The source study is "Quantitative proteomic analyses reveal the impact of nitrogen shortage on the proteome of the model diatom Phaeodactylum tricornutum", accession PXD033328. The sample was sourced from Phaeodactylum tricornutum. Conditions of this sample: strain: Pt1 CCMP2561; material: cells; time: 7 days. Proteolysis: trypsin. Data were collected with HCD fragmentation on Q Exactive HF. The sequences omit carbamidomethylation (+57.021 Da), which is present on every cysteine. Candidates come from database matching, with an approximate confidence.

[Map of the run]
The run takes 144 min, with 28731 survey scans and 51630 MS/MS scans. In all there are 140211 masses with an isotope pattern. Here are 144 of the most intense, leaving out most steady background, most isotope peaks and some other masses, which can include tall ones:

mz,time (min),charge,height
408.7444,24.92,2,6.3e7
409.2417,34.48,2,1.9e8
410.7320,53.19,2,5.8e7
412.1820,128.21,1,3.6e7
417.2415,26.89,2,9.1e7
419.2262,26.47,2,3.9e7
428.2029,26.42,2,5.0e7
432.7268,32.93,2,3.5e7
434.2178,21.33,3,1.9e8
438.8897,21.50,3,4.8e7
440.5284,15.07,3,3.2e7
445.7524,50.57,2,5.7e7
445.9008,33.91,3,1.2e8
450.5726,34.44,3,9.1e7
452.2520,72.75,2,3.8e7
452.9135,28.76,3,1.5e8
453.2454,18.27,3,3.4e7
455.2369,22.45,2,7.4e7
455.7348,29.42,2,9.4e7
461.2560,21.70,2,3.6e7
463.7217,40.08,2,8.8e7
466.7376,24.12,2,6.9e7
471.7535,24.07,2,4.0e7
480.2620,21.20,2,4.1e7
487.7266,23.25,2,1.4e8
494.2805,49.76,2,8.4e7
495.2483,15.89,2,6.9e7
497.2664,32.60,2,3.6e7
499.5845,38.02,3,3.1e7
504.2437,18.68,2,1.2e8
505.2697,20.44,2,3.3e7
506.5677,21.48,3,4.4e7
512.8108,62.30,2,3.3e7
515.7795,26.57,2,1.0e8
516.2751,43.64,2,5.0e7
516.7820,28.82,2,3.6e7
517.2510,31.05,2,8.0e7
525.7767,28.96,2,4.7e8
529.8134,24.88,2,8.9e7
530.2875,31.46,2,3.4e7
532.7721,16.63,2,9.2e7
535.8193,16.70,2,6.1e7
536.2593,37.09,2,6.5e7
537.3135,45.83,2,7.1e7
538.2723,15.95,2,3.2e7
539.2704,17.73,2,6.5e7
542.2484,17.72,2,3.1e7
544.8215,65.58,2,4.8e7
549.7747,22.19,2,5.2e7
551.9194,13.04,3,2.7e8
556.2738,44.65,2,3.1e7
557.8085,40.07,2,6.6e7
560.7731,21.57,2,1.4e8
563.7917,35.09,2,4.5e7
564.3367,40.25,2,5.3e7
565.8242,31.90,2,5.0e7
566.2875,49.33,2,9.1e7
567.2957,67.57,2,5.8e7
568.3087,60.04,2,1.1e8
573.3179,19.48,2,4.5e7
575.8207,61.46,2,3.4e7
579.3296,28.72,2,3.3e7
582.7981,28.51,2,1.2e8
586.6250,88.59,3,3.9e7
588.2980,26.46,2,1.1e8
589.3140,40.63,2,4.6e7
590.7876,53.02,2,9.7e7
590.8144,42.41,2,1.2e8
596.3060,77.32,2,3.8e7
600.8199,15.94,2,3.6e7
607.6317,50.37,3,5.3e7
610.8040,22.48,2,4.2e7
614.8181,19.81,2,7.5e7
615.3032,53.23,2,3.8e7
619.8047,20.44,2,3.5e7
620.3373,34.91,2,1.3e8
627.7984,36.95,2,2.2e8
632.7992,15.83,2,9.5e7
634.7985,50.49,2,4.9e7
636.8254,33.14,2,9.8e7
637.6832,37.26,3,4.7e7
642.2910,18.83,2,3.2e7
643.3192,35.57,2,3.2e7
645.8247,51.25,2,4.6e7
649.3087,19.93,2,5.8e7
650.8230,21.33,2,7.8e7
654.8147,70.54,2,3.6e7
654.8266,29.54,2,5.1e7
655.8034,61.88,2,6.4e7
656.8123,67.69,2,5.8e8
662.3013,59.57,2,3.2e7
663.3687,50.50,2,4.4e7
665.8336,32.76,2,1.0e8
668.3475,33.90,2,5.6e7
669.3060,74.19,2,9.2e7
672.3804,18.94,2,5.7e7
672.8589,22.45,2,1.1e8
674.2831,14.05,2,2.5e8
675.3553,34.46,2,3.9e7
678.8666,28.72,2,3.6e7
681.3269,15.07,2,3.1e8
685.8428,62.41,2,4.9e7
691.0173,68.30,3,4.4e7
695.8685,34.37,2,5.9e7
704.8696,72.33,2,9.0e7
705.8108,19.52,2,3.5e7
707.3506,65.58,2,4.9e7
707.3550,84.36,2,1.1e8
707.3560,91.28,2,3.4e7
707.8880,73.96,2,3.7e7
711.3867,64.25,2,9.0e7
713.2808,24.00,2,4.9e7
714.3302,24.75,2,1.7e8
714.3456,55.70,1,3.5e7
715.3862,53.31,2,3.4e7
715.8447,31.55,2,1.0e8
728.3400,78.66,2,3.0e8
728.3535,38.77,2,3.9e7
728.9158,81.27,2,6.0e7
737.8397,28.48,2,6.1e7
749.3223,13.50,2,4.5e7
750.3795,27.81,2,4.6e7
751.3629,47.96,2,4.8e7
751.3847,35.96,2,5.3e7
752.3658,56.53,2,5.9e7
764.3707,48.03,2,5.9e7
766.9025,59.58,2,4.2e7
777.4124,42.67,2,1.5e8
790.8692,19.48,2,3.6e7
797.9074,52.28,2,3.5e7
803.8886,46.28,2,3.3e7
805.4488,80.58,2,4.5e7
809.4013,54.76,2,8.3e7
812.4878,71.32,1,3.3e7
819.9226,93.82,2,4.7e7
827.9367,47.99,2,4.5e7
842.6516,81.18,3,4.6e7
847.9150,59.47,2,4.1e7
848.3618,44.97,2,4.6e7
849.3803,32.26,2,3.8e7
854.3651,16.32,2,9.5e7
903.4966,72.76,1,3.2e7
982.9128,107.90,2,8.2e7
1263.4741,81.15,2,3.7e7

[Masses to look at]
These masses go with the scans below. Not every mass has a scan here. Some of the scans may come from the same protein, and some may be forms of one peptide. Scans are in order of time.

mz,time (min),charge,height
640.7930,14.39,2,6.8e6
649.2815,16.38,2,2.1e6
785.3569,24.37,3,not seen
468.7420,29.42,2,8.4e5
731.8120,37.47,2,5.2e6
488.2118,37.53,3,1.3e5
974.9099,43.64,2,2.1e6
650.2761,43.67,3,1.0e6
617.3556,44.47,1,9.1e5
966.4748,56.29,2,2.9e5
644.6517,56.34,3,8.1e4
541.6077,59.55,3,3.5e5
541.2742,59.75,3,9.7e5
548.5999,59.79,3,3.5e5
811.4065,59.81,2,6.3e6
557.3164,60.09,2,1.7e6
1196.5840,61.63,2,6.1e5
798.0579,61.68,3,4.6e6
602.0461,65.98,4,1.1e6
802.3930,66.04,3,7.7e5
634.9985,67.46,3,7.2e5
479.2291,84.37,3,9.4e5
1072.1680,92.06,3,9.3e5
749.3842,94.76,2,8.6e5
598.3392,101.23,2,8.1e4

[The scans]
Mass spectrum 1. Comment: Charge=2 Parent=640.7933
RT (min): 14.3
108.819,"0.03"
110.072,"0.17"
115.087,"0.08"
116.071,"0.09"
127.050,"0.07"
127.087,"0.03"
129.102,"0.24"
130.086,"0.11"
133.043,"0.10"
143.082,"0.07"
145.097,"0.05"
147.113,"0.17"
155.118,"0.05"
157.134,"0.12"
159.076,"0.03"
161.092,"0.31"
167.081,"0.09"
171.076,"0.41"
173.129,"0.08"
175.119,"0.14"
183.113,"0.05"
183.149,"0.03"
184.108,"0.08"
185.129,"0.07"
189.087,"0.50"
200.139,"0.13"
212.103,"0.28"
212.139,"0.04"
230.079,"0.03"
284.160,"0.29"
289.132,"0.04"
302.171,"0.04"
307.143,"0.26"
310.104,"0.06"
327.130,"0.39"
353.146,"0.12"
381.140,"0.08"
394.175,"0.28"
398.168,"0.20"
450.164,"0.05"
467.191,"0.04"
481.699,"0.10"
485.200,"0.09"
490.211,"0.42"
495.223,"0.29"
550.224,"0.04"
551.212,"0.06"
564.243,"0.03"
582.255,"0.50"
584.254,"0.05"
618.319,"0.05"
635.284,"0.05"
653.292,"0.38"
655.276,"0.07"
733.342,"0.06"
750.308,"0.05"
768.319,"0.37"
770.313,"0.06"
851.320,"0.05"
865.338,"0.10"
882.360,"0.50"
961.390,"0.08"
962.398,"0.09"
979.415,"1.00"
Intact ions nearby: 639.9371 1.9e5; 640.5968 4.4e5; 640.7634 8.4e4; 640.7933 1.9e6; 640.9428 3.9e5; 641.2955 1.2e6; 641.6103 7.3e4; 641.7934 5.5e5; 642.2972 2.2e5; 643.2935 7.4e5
What it could be:
* TSLPNDASTSCK (near certain, 99%)
From: phosphoenolpyruvate carboxykinase (ATP) (ptpepck, F1SXA3)
Peak annotations:
y1: 147.113
y2: 307.143
y3: 394.175
y4: 495.223
y5: 582.255
y6: 653.292
y7: 768.319
y8: 882.360
y9: 979.415
y9^2+: 490.211
b2: 189.087
b3: 302.171
y1-18: 129.102
y1-17: 130.086
y2-18: 289.132
y5-18: 564.243
y6-18: 635.284
y7-18: 750.308
y8-17: 865.338
y9-17^2+: 481.699
b2-18: 171.076
b3-18: 284.160
a2: 161.092
int. AS: 159.076
int. PN-28: 184.108
int. PN: 212.103
int. ND: 230.079
int. PND: 327.130
int. PNDA: 398.168
int. PNDAS: 485.200
imm C(cam): 133.043

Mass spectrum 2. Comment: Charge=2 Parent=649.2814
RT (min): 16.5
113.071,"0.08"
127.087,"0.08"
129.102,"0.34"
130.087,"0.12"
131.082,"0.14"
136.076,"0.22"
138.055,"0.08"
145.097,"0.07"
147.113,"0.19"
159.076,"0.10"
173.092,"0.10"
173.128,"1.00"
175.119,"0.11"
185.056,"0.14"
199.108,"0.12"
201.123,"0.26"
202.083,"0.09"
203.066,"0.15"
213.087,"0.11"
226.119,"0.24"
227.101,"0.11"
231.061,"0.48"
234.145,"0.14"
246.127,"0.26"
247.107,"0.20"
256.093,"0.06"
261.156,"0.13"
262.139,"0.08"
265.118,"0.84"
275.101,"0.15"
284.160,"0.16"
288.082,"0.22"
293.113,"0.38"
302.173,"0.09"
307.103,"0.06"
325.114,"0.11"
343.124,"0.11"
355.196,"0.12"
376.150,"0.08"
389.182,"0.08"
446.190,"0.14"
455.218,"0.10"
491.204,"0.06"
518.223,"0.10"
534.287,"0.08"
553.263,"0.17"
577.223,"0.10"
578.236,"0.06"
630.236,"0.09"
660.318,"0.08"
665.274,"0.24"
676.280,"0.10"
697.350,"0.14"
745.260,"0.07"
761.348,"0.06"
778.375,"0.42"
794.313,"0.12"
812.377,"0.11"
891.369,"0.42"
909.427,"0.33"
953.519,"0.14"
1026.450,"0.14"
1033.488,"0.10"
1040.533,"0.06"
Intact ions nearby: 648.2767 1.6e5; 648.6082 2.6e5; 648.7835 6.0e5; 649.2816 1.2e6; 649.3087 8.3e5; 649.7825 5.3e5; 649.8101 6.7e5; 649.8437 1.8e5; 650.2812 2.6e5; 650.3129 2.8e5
What it could be:
* DDGTPDYSNVSK (near certain, 99%)
From: phosphoenolpyruvate carboxykinase (ATP) (ptpepck, F1SXA3)
Peak annotations:
y1: 147.113
y2: 234.145
y5: 534.287
y6: 697.350
y7: 812.377
y8: 909.427
y8^2+: 455.218
b2: 231.061
b3: 288.082
y1-18: 129.102
y1-17: 130.087
a2: 203.066
int. PDY: 376.150
int. PDYSN: 577.223
imm Y: 136.076

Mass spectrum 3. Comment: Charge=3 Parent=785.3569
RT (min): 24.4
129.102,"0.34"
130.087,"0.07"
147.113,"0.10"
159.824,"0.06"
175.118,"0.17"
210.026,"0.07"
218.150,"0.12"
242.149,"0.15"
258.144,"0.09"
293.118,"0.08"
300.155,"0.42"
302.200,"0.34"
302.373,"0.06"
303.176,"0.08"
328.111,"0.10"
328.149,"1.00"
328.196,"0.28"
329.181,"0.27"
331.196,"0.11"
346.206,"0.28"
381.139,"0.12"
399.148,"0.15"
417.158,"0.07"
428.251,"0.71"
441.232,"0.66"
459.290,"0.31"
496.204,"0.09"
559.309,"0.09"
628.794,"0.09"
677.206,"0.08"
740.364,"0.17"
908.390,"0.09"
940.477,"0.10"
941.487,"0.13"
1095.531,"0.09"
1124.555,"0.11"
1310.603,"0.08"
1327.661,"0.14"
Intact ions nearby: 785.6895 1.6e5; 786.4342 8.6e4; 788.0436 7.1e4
What it could be:
* EESAVAPPEGDM[Oxidation]PSPQDTAPPSK with an M+1 precursor (very likely, 90%)
From: RRM domain-containing protein (PTTT1_LOCUS7161, A0A8J9X1Q4)
Peak annotations:
y1: 147.113
y3: 331.196
y4: 428.251
y9: 940.477
y11: 1124.555
b4: 417.158
y1-18: 129.102
y1-17: 130.087
b3-18: 328.111
b4-18: 399.148
int. AVA: 242.149
int. SAV: 258.144
int. SAVA: 329.181
int. PPEGD: 496.204
y9 M+1: 941.487

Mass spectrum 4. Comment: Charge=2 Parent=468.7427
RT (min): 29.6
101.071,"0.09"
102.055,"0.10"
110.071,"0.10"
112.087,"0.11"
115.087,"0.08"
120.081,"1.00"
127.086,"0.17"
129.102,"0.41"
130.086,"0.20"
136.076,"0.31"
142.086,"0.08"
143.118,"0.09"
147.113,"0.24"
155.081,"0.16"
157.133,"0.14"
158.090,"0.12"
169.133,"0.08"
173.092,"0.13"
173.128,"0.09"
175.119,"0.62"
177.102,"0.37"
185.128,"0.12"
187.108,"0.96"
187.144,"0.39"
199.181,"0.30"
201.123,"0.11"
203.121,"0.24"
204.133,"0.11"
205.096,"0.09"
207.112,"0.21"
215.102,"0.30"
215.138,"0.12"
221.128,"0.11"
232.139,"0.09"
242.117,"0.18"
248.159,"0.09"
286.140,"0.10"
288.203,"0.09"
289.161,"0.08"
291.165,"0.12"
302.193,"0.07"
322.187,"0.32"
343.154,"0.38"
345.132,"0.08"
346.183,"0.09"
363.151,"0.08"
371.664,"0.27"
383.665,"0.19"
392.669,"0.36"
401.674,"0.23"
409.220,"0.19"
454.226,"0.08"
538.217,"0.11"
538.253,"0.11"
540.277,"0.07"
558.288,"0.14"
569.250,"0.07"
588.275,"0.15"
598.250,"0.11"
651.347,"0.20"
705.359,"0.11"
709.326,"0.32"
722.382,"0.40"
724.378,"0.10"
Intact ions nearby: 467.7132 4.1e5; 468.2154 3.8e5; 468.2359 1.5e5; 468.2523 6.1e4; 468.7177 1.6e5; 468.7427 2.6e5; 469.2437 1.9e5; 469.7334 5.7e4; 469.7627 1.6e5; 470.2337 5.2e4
What it could be:
* DVALEYAR (near certain, 99%)
From: RRM domain-containing protein (PTTT1_LOCUS7161, A0A8J9X1Q4)
Peak annotations:
y1: 175.119
y3: 409.220
y4: 538.253
y5: 651.347
y6: 722.382
b2: 215.102
b3: 286.140
y1-17: 158.090
y6-17: 705.359
a2: 187.108
imm E: 102.055
imm R-17: 112.087
imm Y: 136.076

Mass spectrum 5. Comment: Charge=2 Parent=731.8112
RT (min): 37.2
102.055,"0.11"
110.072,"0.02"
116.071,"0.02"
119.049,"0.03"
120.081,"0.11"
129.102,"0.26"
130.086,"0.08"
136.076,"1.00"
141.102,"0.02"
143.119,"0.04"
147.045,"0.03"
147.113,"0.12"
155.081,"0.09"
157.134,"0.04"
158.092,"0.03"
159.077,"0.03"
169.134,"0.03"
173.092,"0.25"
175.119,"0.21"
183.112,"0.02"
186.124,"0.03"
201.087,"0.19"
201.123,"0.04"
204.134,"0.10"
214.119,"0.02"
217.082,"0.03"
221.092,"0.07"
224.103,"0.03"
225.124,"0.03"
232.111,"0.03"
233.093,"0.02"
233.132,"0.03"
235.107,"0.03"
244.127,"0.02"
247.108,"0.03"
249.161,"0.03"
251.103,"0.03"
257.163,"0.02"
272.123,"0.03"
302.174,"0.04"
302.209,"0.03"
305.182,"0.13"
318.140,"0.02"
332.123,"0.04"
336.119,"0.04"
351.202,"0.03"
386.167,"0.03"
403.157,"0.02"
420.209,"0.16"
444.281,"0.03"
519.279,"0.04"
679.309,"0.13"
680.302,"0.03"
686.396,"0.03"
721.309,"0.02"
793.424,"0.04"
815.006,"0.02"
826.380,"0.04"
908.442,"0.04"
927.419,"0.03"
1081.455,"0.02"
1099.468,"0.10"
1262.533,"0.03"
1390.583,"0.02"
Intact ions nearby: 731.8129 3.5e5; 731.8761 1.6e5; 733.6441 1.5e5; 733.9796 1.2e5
What it could be:
* AEYGDTFCVDTGK (near certain, 99%)
From: phosphoenolpyruvate carboxykinase (ATP) (ptpepck, F1SXA3)
Peak annotations:
y1: 147.113
y2: 204.134
y3: 305.182
y4: 420.209
y5: 519.279
y6: 679.309
y7: 826.380
y8: 927.419
y10: 1099.468
y11: 1262.533
b2: 201.087
y1-18: 129.102
y1-17: 130.086
y2-18: 186.124
y10-18: 1081.455
b4-18: 403.157
a2: 173.092
int. TG: 159.077
int. DT: 217.082
int. YG: 221.092
int. YGD: 336.119
imm E: 102.055
imm F: 120.081
imm Y: 136.076

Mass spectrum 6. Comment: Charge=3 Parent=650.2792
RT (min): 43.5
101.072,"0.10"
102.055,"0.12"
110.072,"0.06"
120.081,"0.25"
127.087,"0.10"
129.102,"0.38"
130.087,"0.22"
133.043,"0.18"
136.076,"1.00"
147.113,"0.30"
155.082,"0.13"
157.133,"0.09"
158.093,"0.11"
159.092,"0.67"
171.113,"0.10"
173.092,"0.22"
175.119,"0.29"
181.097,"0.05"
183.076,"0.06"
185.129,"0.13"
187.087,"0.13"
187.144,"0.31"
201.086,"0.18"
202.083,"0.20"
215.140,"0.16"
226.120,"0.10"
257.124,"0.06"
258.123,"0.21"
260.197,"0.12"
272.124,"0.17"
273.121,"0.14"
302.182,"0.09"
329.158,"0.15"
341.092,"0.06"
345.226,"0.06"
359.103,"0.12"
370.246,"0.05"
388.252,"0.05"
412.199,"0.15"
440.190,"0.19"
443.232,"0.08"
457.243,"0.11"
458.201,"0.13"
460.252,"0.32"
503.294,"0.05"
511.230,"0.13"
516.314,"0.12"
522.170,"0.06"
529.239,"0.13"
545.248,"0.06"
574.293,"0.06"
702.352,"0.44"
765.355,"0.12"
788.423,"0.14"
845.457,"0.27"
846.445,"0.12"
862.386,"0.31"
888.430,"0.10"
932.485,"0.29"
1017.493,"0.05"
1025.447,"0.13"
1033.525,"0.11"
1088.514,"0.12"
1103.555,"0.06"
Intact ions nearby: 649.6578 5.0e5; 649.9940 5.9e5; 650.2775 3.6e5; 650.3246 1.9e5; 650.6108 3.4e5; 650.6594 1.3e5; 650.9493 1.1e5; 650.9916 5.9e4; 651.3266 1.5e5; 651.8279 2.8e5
What it could be:
* ESCYVADVYCGANPSTR (very likely, 90%)
From: phosphoenolpyruvate carboxykinase (ATP) (ptpepck, F1SXA3)
Peak annotations:
y1: 175.119
y4: 460.252
y5: 574.293
y7: 702.352
y8: 862.386
y9: 1025.447
y1-17: 158.093
b3-18: 359.103
b4-18: 522.170
a1: 102.055
imm C(cam): 133.043
imm Y: 136.076

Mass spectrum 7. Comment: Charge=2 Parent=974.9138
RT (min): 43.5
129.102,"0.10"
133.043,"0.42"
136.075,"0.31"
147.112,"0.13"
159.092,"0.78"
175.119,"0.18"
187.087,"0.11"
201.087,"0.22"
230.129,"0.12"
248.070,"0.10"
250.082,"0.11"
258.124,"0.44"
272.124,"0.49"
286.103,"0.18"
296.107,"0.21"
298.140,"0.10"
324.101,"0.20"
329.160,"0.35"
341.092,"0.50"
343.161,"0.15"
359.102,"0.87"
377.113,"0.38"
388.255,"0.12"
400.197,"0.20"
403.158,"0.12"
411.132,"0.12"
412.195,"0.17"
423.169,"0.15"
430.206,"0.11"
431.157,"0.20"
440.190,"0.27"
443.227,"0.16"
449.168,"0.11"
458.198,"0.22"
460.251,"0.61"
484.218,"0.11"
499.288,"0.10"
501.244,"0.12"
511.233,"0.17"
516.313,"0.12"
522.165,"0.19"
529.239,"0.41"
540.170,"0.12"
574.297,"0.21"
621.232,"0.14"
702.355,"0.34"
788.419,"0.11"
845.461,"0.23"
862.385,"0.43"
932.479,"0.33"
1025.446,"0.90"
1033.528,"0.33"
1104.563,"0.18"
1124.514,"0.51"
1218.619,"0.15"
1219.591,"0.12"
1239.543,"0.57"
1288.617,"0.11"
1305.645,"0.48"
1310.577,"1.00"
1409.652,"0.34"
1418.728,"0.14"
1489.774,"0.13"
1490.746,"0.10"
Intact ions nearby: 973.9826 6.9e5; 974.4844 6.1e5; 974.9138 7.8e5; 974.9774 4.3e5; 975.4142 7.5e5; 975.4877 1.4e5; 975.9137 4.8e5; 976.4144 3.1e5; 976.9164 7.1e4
The same neutral mass as scan 6, in a different charge state and at about the same time. Shared peaks include that scan's y1, y4, y5, y7, y8 and y9.
What it could be:
* ESCYVADVYCGANPSTR (near certain, 99%)
From: phosphoenolpyruvate carboxykinase (ATP) (ptpepck, F1SXA3)
Peak annotations:
y1: 175.119
y4: 460.251
y5: 574.297
y7: 702.355
y8: 862.385
y9: 1025.446
y10: 1124.514
y11: 1239.543
y12: 1310.577
y13: 1409.652
b3: 377.113
y4-17: 443.227
b3-18: 359.102
b4-18: 522.165
b5-18: 621.232
int. SC: 248.070
int. CY-28: 296.107
int. CY: 324.101
int. SCY: 411.132
int. CYV: 423.169
imm C(cam): 133.043
imm Y: 136.075

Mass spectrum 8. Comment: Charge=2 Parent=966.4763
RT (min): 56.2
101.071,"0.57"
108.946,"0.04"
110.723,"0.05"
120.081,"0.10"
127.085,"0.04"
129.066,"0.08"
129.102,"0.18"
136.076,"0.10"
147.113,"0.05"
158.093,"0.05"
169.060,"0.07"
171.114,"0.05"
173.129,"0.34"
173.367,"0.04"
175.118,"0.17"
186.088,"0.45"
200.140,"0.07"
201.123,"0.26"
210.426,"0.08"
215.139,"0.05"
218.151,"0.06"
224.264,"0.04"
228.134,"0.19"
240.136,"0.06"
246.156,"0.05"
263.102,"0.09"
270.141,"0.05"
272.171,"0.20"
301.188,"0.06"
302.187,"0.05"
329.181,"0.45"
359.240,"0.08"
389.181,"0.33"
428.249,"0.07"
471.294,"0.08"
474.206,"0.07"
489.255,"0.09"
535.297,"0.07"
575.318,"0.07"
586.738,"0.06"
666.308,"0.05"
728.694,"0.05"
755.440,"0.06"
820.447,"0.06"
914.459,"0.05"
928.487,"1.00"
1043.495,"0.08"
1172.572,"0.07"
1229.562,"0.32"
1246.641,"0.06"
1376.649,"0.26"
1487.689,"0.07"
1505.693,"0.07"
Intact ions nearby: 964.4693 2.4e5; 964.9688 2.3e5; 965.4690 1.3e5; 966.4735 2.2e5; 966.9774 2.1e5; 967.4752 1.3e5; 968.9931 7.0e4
What it could be:
* SLQVQFGEDPQQSELAR (near certain, 99%)
From: Aldehyde dehydrogenase domain-containing protein (PTTT1_LOCUS35061, A0A8J9TA36)
Peak annotations:
y1: 175.118
y2: 246.156
y3: 359.240
y5: 575.318
y8: 928.487
y9: 1043.495
y10: 1172.572
y12: 1376.649
b2: 201.123
b3: 329.181
b4: 428.249
b11: 1229.562
y1-17: 158.093
y13-17: 1487.689
y16-17^2+: 914.459
a2: 173.129
a3: 301.188
int. QV-28: 200.140
int. QV: 228.134
imm Q: 101.071
imm F: 120.081

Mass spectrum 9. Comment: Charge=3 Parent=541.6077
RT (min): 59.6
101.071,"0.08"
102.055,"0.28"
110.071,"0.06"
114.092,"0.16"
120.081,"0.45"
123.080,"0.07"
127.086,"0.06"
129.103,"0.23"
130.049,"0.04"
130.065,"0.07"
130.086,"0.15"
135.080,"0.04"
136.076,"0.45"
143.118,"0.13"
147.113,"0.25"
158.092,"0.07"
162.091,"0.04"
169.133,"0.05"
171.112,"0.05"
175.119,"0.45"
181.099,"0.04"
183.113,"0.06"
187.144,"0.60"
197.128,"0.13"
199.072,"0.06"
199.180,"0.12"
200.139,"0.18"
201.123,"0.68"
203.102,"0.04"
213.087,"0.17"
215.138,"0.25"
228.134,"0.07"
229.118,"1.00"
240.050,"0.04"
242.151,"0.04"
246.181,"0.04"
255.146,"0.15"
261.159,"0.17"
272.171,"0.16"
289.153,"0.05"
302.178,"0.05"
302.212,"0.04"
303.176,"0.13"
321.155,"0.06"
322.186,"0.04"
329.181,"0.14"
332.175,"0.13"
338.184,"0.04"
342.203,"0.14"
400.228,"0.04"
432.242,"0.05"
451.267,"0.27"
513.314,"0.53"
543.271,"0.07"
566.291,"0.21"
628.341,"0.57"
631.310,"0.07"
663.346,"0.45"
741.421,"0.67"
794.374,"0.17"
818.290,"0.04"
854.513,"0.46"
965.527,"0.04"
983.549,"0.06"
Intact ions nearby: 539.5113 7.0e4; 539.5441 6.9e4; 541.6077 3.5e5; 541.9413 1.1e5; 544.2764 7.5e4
What it could be:
* TINLSEATEPDIYR with an M+1 precursor (near certain, 99%)
From: phosphoenolpyruvate carboxykinase (ATP) (ptpepck, F1SXA3)
Peak annotations:
y1: 175.119
y2: 338.184
y3: 451.267
y4: 566.291
y5: 663.346
y5^2+: 332.175
b2: 215.138
b3: 329.181
y1-17: 158.092
y2-17: 321.155
b2-18: 197.128
a2: 187.144
imm E: 102.055
imm Y: 136.076

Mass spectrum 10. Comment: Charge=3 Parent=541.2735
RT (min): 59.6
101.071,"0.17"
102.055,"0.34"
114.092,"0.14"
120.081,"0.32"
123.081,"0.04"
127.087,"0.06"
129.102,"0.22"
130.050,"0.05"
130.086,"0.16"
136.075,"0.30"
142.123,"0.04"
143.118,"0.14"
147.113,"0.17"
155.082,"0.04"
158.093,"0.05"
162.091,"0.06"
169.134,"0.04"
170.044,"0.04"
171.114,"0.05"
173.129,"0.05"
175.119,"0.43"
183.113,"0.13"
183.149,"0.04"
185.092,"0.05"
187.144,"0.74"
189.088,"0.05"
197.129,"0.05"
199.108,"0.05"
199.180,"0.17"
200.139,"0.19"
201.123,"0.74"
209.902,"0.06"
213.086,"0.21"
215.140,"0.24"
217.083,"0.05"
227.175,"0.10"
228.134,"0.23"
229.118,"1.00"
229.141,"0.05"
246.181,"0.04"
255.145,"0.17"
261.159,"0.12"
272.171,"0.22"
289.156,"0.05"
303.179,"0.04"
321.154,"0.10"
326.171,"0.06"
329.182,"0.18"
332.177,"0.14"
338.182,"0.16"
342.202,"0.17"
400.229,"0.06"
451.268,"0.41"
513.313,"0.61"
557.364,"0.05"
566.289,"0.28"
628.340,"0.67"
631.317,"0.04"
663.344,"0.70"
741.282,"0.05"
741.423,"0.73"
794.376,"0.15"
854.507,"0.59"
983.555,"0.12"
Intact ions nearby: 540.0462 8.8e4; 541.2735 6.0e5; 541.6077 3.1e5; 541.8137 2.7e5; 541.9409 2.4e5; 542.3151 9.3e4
What it could be:
* TINLSEATEPDIYR (near certain, 99%)
From: phosphoenolpyruvate carboxykinase (ATP) (ptpepck, F1SXA3)
Peak annotations:
y1: 175.119
y2: 338.182
y3: 451.268
y4: 566.289
y5: 663.344
y5^2+: 332.177
b2: 215.140
b3: 329.182
y1-17: 158.093
y2-17: 321.154
b2-18: 197.129
a2: 187.144
int. PDI: 326.171
imm E: 102.055
imm Y: 136.075

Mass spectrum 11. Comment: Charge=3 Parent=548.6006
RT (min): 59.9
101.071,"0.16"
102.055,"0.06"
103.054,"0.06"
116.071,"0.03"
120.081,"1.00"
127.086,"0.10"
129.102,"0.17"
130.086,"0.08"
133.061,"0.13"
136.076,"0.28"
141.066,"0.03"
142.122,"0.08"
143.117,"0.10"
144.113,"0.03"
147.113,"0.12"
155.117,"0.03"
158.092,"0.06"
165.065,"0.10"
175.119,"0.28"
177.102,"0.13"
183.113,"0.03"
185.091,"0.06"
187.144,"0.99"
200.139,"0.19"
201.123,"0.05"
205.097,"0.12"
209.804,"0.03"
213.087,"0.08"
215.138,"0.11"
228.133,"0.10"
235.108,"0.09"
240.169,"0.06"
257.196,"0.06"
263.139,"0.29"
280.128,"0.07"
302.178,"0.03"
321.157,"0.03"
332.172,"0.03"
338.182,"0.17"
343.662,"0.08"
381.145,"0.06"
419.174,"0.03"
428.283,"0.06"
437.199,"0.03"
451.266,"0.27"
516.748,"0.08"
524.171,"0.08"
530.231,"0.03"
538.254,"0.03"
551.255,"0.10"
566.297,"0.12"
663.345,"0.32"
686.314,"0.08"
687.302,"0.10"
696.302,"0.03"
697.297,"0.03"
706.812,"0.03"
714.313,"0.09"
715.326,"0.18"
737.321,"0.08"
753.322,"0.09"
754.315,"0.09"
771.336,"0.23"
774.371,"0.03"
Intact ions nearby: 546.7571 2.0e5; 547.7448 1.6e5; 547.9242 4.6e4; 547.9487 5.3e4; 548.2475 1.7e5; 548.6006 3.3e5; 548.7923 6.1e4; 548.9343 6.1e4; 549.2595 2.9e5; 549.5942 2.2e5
What it could be:
* TINLSEATEPDIYR + a sodium ion in place of a proton (+21.982 Da) (site open) (toss-up, 40%)
From: phosphoenolpyruvate carboxykinase (ATP) (ptpepck, F1SXA3), if the peptide is right
Peak annotations:
y1: 175.119
y2: 338.182
y3: 451.266
y4: 566.297
y5: 663.345
y5^2+: 332.172
y12^2+: 715.326
b2: 215.138
y1-17: 158.092
y2-17: 321.157
y6-18: 774.371
y12-17^2+: 706.812
a2: 187.144
imm E: 102.055
imm Y: 136.076

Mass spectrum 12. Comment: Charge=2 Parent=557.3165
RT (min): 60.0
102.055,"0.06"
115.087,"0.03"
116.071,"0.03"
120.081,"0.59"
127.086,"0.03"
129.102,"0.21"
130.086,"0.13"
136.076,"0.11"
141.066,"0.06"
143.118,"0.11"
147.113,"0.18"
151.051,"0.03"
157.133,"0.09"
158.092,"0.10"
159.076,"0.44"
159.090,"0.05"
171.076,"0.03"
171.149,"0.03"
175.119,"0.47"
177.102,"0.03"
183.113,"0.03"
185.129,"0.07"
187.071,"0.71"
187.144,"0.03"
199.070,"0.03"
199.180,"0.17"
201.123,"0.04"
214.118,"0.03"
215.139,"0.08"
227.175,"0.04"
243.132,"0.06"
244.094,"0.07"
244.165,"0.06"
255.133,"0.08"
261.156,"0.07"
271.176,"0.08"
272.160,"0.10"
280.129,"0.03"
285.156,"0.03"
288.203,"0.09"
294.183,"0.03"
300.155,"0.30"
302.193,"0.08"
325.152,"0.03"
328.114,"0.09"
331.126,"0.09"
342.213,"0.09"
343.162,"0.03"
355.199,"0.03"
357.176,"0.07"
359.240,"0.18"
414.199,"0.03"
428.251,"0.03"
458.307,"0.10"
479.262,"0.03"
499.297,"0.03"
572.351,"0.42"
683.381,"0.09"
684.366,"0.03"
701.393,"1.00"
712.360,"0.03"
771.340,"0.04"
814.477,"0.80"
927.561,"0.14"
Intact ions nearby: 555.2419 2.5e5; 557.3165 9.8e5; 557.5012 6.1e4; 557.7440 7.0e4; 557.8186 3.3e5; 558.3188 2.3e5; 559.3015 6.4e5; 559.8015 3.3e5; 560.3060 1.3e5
What it could be:
* DALLENVAIR (near certain, 99%)
From: phosphoenolpyruvate carboxykinase (ATP) (ptpepck, F1SXA3)
Peak annotations:
y1: 175.119
y2: 288.203
y3: 359.240
y4: 458.307
y5: 572.351
y6: 701.393
y7: 814.477
y8: 927.561
b2: 187.071
b3: 300.155
y1-17: 158.092
y2-17: 271.176
y3-17: 342.213
y6-18: 683.381
y6-17: 684.366
a2: 159.076
a3: 272.160
int. AL-28: 157.133
int. AL: 185.129
int. LL-28: 199.180
int. NV: 214.118
int. LE-28: 215.139
int. LL: 227.175
int. LE: 243.132
int. EN: 244.094
int. NVA: 285.156
int. ENV-18: 325.152
int. ENV: 343.162
int. LEN: 357.176
int. ENVA: 414.199
imm E: 102.055

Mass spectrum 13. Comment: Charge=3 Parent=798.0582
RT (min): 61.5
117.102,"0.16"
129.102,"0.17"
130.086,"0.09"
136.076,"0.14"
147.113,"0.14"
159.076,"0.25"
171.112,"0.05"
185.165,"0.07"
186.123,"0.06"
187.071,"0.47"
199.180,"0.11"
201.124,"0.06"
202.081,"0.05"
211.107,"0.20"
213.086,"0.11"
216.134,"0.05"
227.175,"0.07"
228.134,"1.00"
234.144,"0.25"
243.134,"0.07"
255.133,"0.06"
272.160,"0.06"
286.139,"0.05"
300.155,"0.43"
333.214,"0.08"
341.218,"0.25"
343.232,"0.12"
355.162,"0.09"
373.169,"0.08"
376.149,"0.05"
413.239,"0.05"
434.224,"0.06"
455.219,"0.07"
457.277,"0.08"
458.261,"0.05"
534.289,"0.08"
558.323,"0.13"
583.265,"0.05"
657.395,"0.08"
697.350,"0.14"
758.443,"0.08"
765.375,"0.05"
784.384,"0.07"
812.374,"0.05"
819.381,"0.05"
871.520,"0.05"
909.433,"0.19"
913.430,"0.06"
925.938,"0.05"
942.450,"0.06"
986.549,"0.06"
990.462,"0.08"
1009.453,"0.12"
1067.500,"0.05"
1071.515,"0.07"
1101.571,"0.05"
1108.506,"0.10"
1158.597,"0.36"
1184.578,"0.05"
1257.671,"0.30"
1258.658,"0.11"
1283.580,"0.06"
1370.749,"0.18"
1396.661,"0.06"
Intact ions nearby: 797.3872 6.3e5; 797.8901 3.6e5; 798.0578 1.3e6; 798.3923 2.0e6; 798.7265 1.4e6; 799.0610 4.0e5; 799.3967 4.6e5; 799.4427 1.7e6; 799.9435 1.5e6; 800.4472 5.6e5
Relative to scan 2, this peptide measures about 1094.60 Da heavier. The peaks in common include that scan's y1, y2, y5, y6, y7, y8 and y8^2+.
What it could be:
* DALLENVAIRDDGTPDYSNVSK (near certain, 99%)
From: phosphoenolpyruvate carboxykinase (ATP) (ptpepck, F1SXA3)
Peak annotations:
y1: 147.113
y2: 234.144
y3: 333.214
y5: 534.289
y6: 697.350
y7: 812.374
y8: 909.433
y8^2+: 455.219
y10: 1067.500
y17^2+: 925.938
y18^2+: 990.462
b2: 187.071
b3: 300.155
b4: 413.239
y1-18: 129.102
y1-17: 130.086
y2-18: 216.134
a2: 159.076
a3: 272.160
int. PDY: 376.149
imm Y: 136.076

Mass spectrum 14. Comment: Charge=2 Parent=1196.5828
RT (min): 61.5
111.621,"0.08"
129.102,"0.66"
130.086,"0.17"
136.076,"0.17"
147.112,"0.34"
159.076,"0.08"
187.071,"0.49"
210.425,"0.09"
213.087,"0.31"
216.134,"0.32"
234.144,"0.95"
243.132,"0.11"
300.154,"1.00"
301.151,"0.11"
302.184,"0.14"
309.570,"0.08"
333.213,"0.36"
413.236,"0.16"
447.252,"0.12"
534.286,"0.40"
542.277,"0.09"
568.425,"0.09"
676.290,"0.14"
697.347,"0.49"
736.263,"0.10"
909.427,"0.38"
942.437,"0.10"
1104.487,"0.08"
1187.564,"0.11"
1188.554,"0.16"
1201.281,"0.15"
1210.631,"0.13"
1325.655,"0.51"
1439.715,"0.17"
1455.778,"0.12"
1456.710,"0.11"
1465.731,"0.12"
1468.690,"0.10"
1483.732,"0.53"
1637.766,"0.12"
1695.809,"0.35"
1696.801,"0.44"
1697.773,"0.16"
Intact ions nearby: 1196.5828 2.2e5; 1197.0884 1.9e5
The same neutral mass as scan 13, at another charge and at about the same time. The peaks in common include scan 13's b3, b4, y1, y2, y3, y5, y6 and y8.
What it could be:
* DALLENVAIRDDGTPDYSNVSK (near certain, 99%)
From: phosphoenolpyruvate carboxykinase (ATP) (ptpepck, F1SXA3)
Peak annotations:
y1: 147.112
y2: 234.144
y3: 333.213
y4: 447.252
y5: 534.286
y6: 697.347
y8: 909.427
y15: 1637.766
b2: 187.071
b3: 300.154
b4: 413.236
b5: 542.277
b11: 1210.631
b12: 1325.655
b14: 1483.732
b16: 1695.809
y1-18: 129.102
y1-17: 130.086
y2-18: 216.134
b14-18: 1465.731
a2: 159.076
prec-18^2+: 1187.564
int. PD: 213.087
int. LE: 243.132
int. SNV: 301.151
int. PDYSNV: 676.290
imm Y: 136.076
b16 M+1: 1696.801

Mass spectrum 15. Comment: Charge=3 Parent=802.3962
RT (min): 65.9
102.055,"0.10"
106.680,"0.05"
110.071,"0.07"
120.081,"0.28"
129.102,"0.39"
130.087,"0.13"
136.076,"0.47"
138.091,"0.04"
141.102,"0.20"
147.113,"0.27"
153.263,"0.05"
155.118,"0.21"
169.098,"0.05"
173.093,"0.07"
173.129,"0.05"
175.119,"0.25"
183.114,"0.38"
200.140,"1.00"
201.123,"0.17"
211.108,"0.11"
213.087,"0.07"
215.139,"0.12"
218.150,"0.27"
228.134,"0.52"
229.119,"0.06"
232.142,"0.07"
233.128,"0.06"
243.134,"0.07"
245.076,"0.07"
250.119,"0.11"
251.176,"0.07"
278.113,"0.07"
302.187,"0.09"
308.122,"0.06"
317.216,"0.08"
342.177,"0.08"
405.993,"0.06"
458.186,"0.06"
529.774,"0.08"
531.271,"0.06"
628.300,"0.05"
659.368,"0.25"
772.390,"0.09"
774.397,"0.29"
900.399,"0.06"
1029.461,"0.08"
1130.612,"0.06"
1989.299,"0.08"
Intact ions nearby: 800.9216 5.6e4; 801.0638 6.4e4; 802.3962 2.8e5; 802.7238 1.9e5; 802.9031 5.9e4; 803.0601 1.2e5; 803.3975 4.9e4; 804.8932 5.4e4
What it could be:
* NLNYDEIFEHEVKN[Deamidated]GEGVVAK (very likely, 90%)
From: phosphoenolpyruvate carboxykinase (ATP) (ptpepck, F1SXA3)
Peak annotations:
y1: 147.113
y2: 218.150
y3: 317.216
y7: 659.368
y8: 774.397
y11: 1130.612
y14^2+: 772.390
b2: 228.134
b3: 342.177
y1-18: 129.102
y1-17: 130.087
y2-17: 201.123
b2-17: 211.108
a2: 200.140
int. EI-28: 215.139
int. EV: 229.119
int. EI: 243.134
int. DE: 245.076
int. NY-28: 250.119
int. NY: 278.113
imm E: 102.055
imm H: 110.071
imm F: 120.081
imm Y: 136.076

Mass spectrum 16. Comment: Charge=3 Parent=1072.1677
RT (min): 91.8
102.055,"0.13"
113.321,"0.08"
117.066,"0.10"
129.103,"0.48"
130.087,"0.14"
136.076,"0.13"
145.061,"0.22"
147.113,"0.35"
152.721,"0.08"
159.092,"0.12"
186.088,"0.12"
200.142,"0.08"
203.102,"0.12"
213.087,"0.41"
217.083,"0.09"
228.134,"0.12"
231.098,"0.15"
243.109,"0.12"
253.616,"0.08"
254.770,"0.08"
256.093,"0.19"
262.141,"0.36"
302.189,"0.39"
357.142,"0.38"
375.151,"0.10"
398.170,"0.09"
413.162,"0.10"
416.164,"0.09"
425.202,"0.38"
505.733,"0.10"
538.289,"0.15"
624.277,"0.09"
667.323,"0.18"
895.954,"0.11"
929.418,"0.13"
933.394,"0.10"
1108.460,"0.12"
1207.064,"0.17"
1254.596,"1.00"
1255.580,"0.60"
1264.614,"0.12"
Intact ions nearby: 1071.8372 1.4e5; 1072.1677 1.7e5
What it could be:
* GSETEANIDWNSINQATKPEVFDELYDK with an M+1 precursor (toss-up, 40%)
* GSETEANIDWNSIN[Deamidated]QATKPEVFDELYDK (long shot, 20%)
* GSETEANIDWN[Deamidated]SINQATKPEVFDELYDK (long shot, 20%)
* GSETEANIDWNSINQ[Deamidated]ATKPEVFDELYDK (long shot, 5%)
From: phosphoenolpyruvate carboxykinase (ATP) (ptpepck, F1SXA3)
Peak annotations (first sequence):
y1: 147.113
y2: 262.141
y3: 425.202
y4: 538.289
y5: 667.323
y7: 929.418
y10: 1254.596
b2: 145.061
b4: 375.151
y1-18: 129.103
y1-17: 130.087
b3-18: 256.093
b4-18: 357.142
a2: 117.066
int. AN: 186.088
int. NI-28: 200.142
int. ET-28: 203.102
int. ET-18: 213.087
int. SE: 217.083
int. NI: 228.134
int. ET: 231.098
int. NQ: 243.109
imm E: 102.055
imm Y: 136.076
imm W: 159.092

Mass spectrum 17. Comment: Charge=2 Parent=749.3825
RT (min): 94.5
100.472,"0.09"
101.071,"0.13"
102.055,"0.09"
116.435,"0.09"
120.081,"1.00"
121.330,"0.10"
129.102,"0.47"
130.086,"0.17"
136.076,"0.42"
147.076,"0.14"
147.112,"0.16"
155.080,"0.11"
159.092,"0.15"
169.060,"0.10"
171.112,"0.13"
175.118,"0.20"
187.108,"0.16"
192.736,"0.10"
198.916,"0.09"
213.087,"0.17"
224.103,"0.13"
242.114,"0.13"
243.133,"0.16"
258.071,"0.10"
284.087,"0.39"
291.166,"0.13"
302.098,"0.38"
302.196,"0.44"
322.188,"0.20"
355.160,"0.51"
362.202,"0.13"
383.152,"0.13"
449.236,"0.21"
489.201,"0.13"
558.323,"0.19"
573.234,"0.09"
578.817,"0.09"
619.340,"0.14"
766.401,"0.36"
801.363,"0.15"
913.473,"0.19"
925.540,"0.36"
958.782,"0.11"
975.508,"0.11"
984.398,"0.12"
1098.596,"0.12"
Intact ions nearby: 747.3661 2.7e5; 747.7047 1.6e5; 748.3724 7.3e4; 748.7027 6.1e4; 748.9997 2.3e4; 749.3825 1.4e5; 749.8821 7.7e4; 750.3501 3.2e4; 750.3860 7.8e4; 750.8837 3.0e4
What it could be:
* EGDVALFFGLSGTGK (near certain, 99%)
From: phosphoenolpyruvate carboxykinase (ATP) (ptpepck, F1SXA3)
Peak annotations:
y1: 147.112
y4: 362.202
y5: 449.236
y7: 619.340
y8: 766.401
y9: 913.473
b3: 302.098
y1-18: 129.102
y1-17: 130.086
y2-17: 187.108
b2-18: 169.060
b3-18: 284.087
b4-18: 383.152
a1: 102.055
imm F: 120.081

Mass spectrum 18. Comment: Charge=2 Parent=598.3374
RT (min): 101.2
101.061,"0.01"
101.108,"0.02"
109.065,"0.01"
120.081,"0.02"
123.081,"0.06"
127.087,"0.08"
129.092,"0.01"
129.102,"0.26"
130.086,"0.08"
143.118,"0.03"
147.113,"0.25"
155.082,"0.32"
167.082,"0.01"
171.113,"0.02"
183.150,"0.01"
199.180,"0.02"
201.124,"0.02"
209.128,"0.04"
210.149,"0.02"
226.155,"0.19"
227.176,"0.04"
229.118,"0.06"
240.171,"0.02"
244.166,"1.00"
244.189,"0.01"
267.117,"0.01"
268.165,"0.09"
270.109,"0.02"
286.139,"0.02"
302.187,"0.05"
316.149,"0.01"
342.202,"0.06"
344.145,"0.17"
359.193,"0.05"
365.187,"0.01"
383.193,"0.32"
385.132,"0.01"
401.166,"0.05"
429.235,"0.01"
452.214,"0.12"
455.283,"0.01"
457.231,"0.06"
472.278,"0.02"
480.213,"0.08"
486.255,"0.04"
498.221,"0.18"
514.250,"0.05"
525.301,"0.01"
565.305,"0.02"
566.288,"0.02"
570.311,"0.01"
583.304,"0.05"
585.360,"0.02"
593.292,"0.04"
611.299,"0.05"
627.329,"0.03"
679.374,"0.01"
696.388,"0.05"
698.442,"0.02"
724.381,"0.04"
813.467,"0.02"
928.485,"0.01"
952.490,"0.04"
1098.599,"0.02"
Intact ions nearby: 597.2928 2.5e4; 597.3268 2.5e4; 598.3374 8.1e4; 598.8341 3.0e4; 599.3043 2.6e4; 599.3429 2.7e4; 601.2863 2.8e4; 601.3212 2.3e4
What it could be:
* PGLDDLLLDPK (very likely, 90%)
From: phosphoenolpyruvate carboxykinase (ATP) (ptpepck, F1SXA3)
Peak annotations:
y1: 147.113
y2: 244.166
y3: 359.193
y4: 472.278
y5: 585.360
y6: 698.442
y7: 813.467
y8: 928.485
y10: 1098.599
b2: 155.082
b3: 268.165
b4: 383.193
b5: 498.221
b6: 611.299
b7: 724.381
b9: 952.490
y1-18: 129.102
y1-17: 130.086
y2-18: 226.155
b4-18: 365.187
b5-18: 480.213
b6-18: 593.292
a2: 127.087
a3: 240.171
a6: 583.304
a7: 696.388
int. GL-28: 143.118
int. GL: 171.113
int. LL-28: 199.180
int. LD-28: 201.124
int. LL: 227.176
int. LD: 229.118
int. GLD: 286.139
int. DLL: 342.202
int. LDD: 344.145
int. GLDD: 401.166
int. DLLL: 455.283
int. LDDL: 457.231
imm K: 101.108

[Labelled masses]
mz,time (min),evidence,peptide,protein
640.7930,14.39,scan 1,TSLPNDASTSCK,ptpepck
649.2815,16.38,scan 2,DDGTPDYSNVSK,ptpepck
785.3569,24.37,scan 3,EESAVAPPEGDM[Oxidation]PSPQDTAPPSK with an M+1 precursor,RRM domain-containing protein (A0A8J9X1Q4)
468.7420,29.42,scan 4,DVALEYAR,RRM domain-containing protein (A0A8J9X1Q4)
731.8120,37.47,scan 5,AEYGDTFCVDTGK,ptpepck
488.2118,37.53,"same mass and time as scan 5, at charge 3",AEYGDTFCVDTGK,ptpepck
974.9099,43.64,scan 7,ESCYVADVYCGANPSTR,ptpepck
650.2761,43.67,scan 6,ESCYVADVYCGANPSTR,ptpepck
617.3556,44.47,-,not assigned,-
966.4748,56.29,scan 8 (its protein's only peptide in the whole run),SLQVQFGEDPQQSELAR,Aldehyde dehydrogenase domain-containing protein (A0A8J9TA36) (rests on one peptide)
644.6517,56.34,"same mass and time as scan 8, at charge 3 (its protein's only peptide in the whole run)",SLQVQFGEDPQQSELAR,Aldehyde dehydrogenase domain-containing protein (A0A8J9TA36) (rests on one peptide)
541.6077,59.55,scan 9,TINLSEATEPDIYR with an M+1 precursor,ptpepck
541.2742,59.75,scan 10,TINLSEATEPDIYR,ptpepck
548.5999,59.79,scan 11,TINLSEATEPDIYR + a sodium ion in place of a proton (+21.982 Da) (site open) (only a guess),"ptpepck, if the peptide is right"
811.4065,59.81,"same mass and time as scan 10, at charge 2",TINLSEATEPDIYR,ptpepck
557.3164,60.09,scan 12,DALLENVAIR,ptpepck
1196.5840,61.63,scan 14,DALLENVAIRDDGTPDYSNVSK,ptpepck
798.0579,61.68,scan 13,DALLENVAIRDDGTPDYSNVSK,ptpepck
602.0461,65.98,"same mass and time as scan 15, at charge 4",NLNYDEIFEHEVKN[Deamidated]GEGVVAK,ptpepck
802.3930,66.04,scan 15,NLNYDEIFEHEVKN[Deamidated]GEGVVAK,ptpepck
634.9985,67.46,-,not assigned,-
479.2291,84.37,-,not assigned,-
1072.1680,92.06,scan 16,GSETEANIDWNSINQATKPEVFDELYDK with an M+1 precursor (uncertain),ptpepck
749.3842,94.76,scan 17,EGDVALFFGLSGTGK,ptpepck
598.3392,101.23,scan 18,PGLDDLLLDPK,ptpepck

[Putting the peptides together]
- Scans 1, 2, 5, 6, 7, 9, 10, 12, 13, 14, 15, 16, 17 and 18: 11 peptides of phosphoenolpyruvate carboxykinase (ATP) (ptpepck, F1SXA3). These scans cover residues 52-63, 100-133, 149-176, 185-201, 310-324, 359-372, 377-398 and 560-570 of its 612 residues. Scan 11 may belong here too.
- Scans 3 and 4: 2 peptides of RRM domain-containing protein (PTTT1_LOCUS7161, A0A8J9X1Q4). These scans cover residues 81-88 and 132-154 of its 226 residues.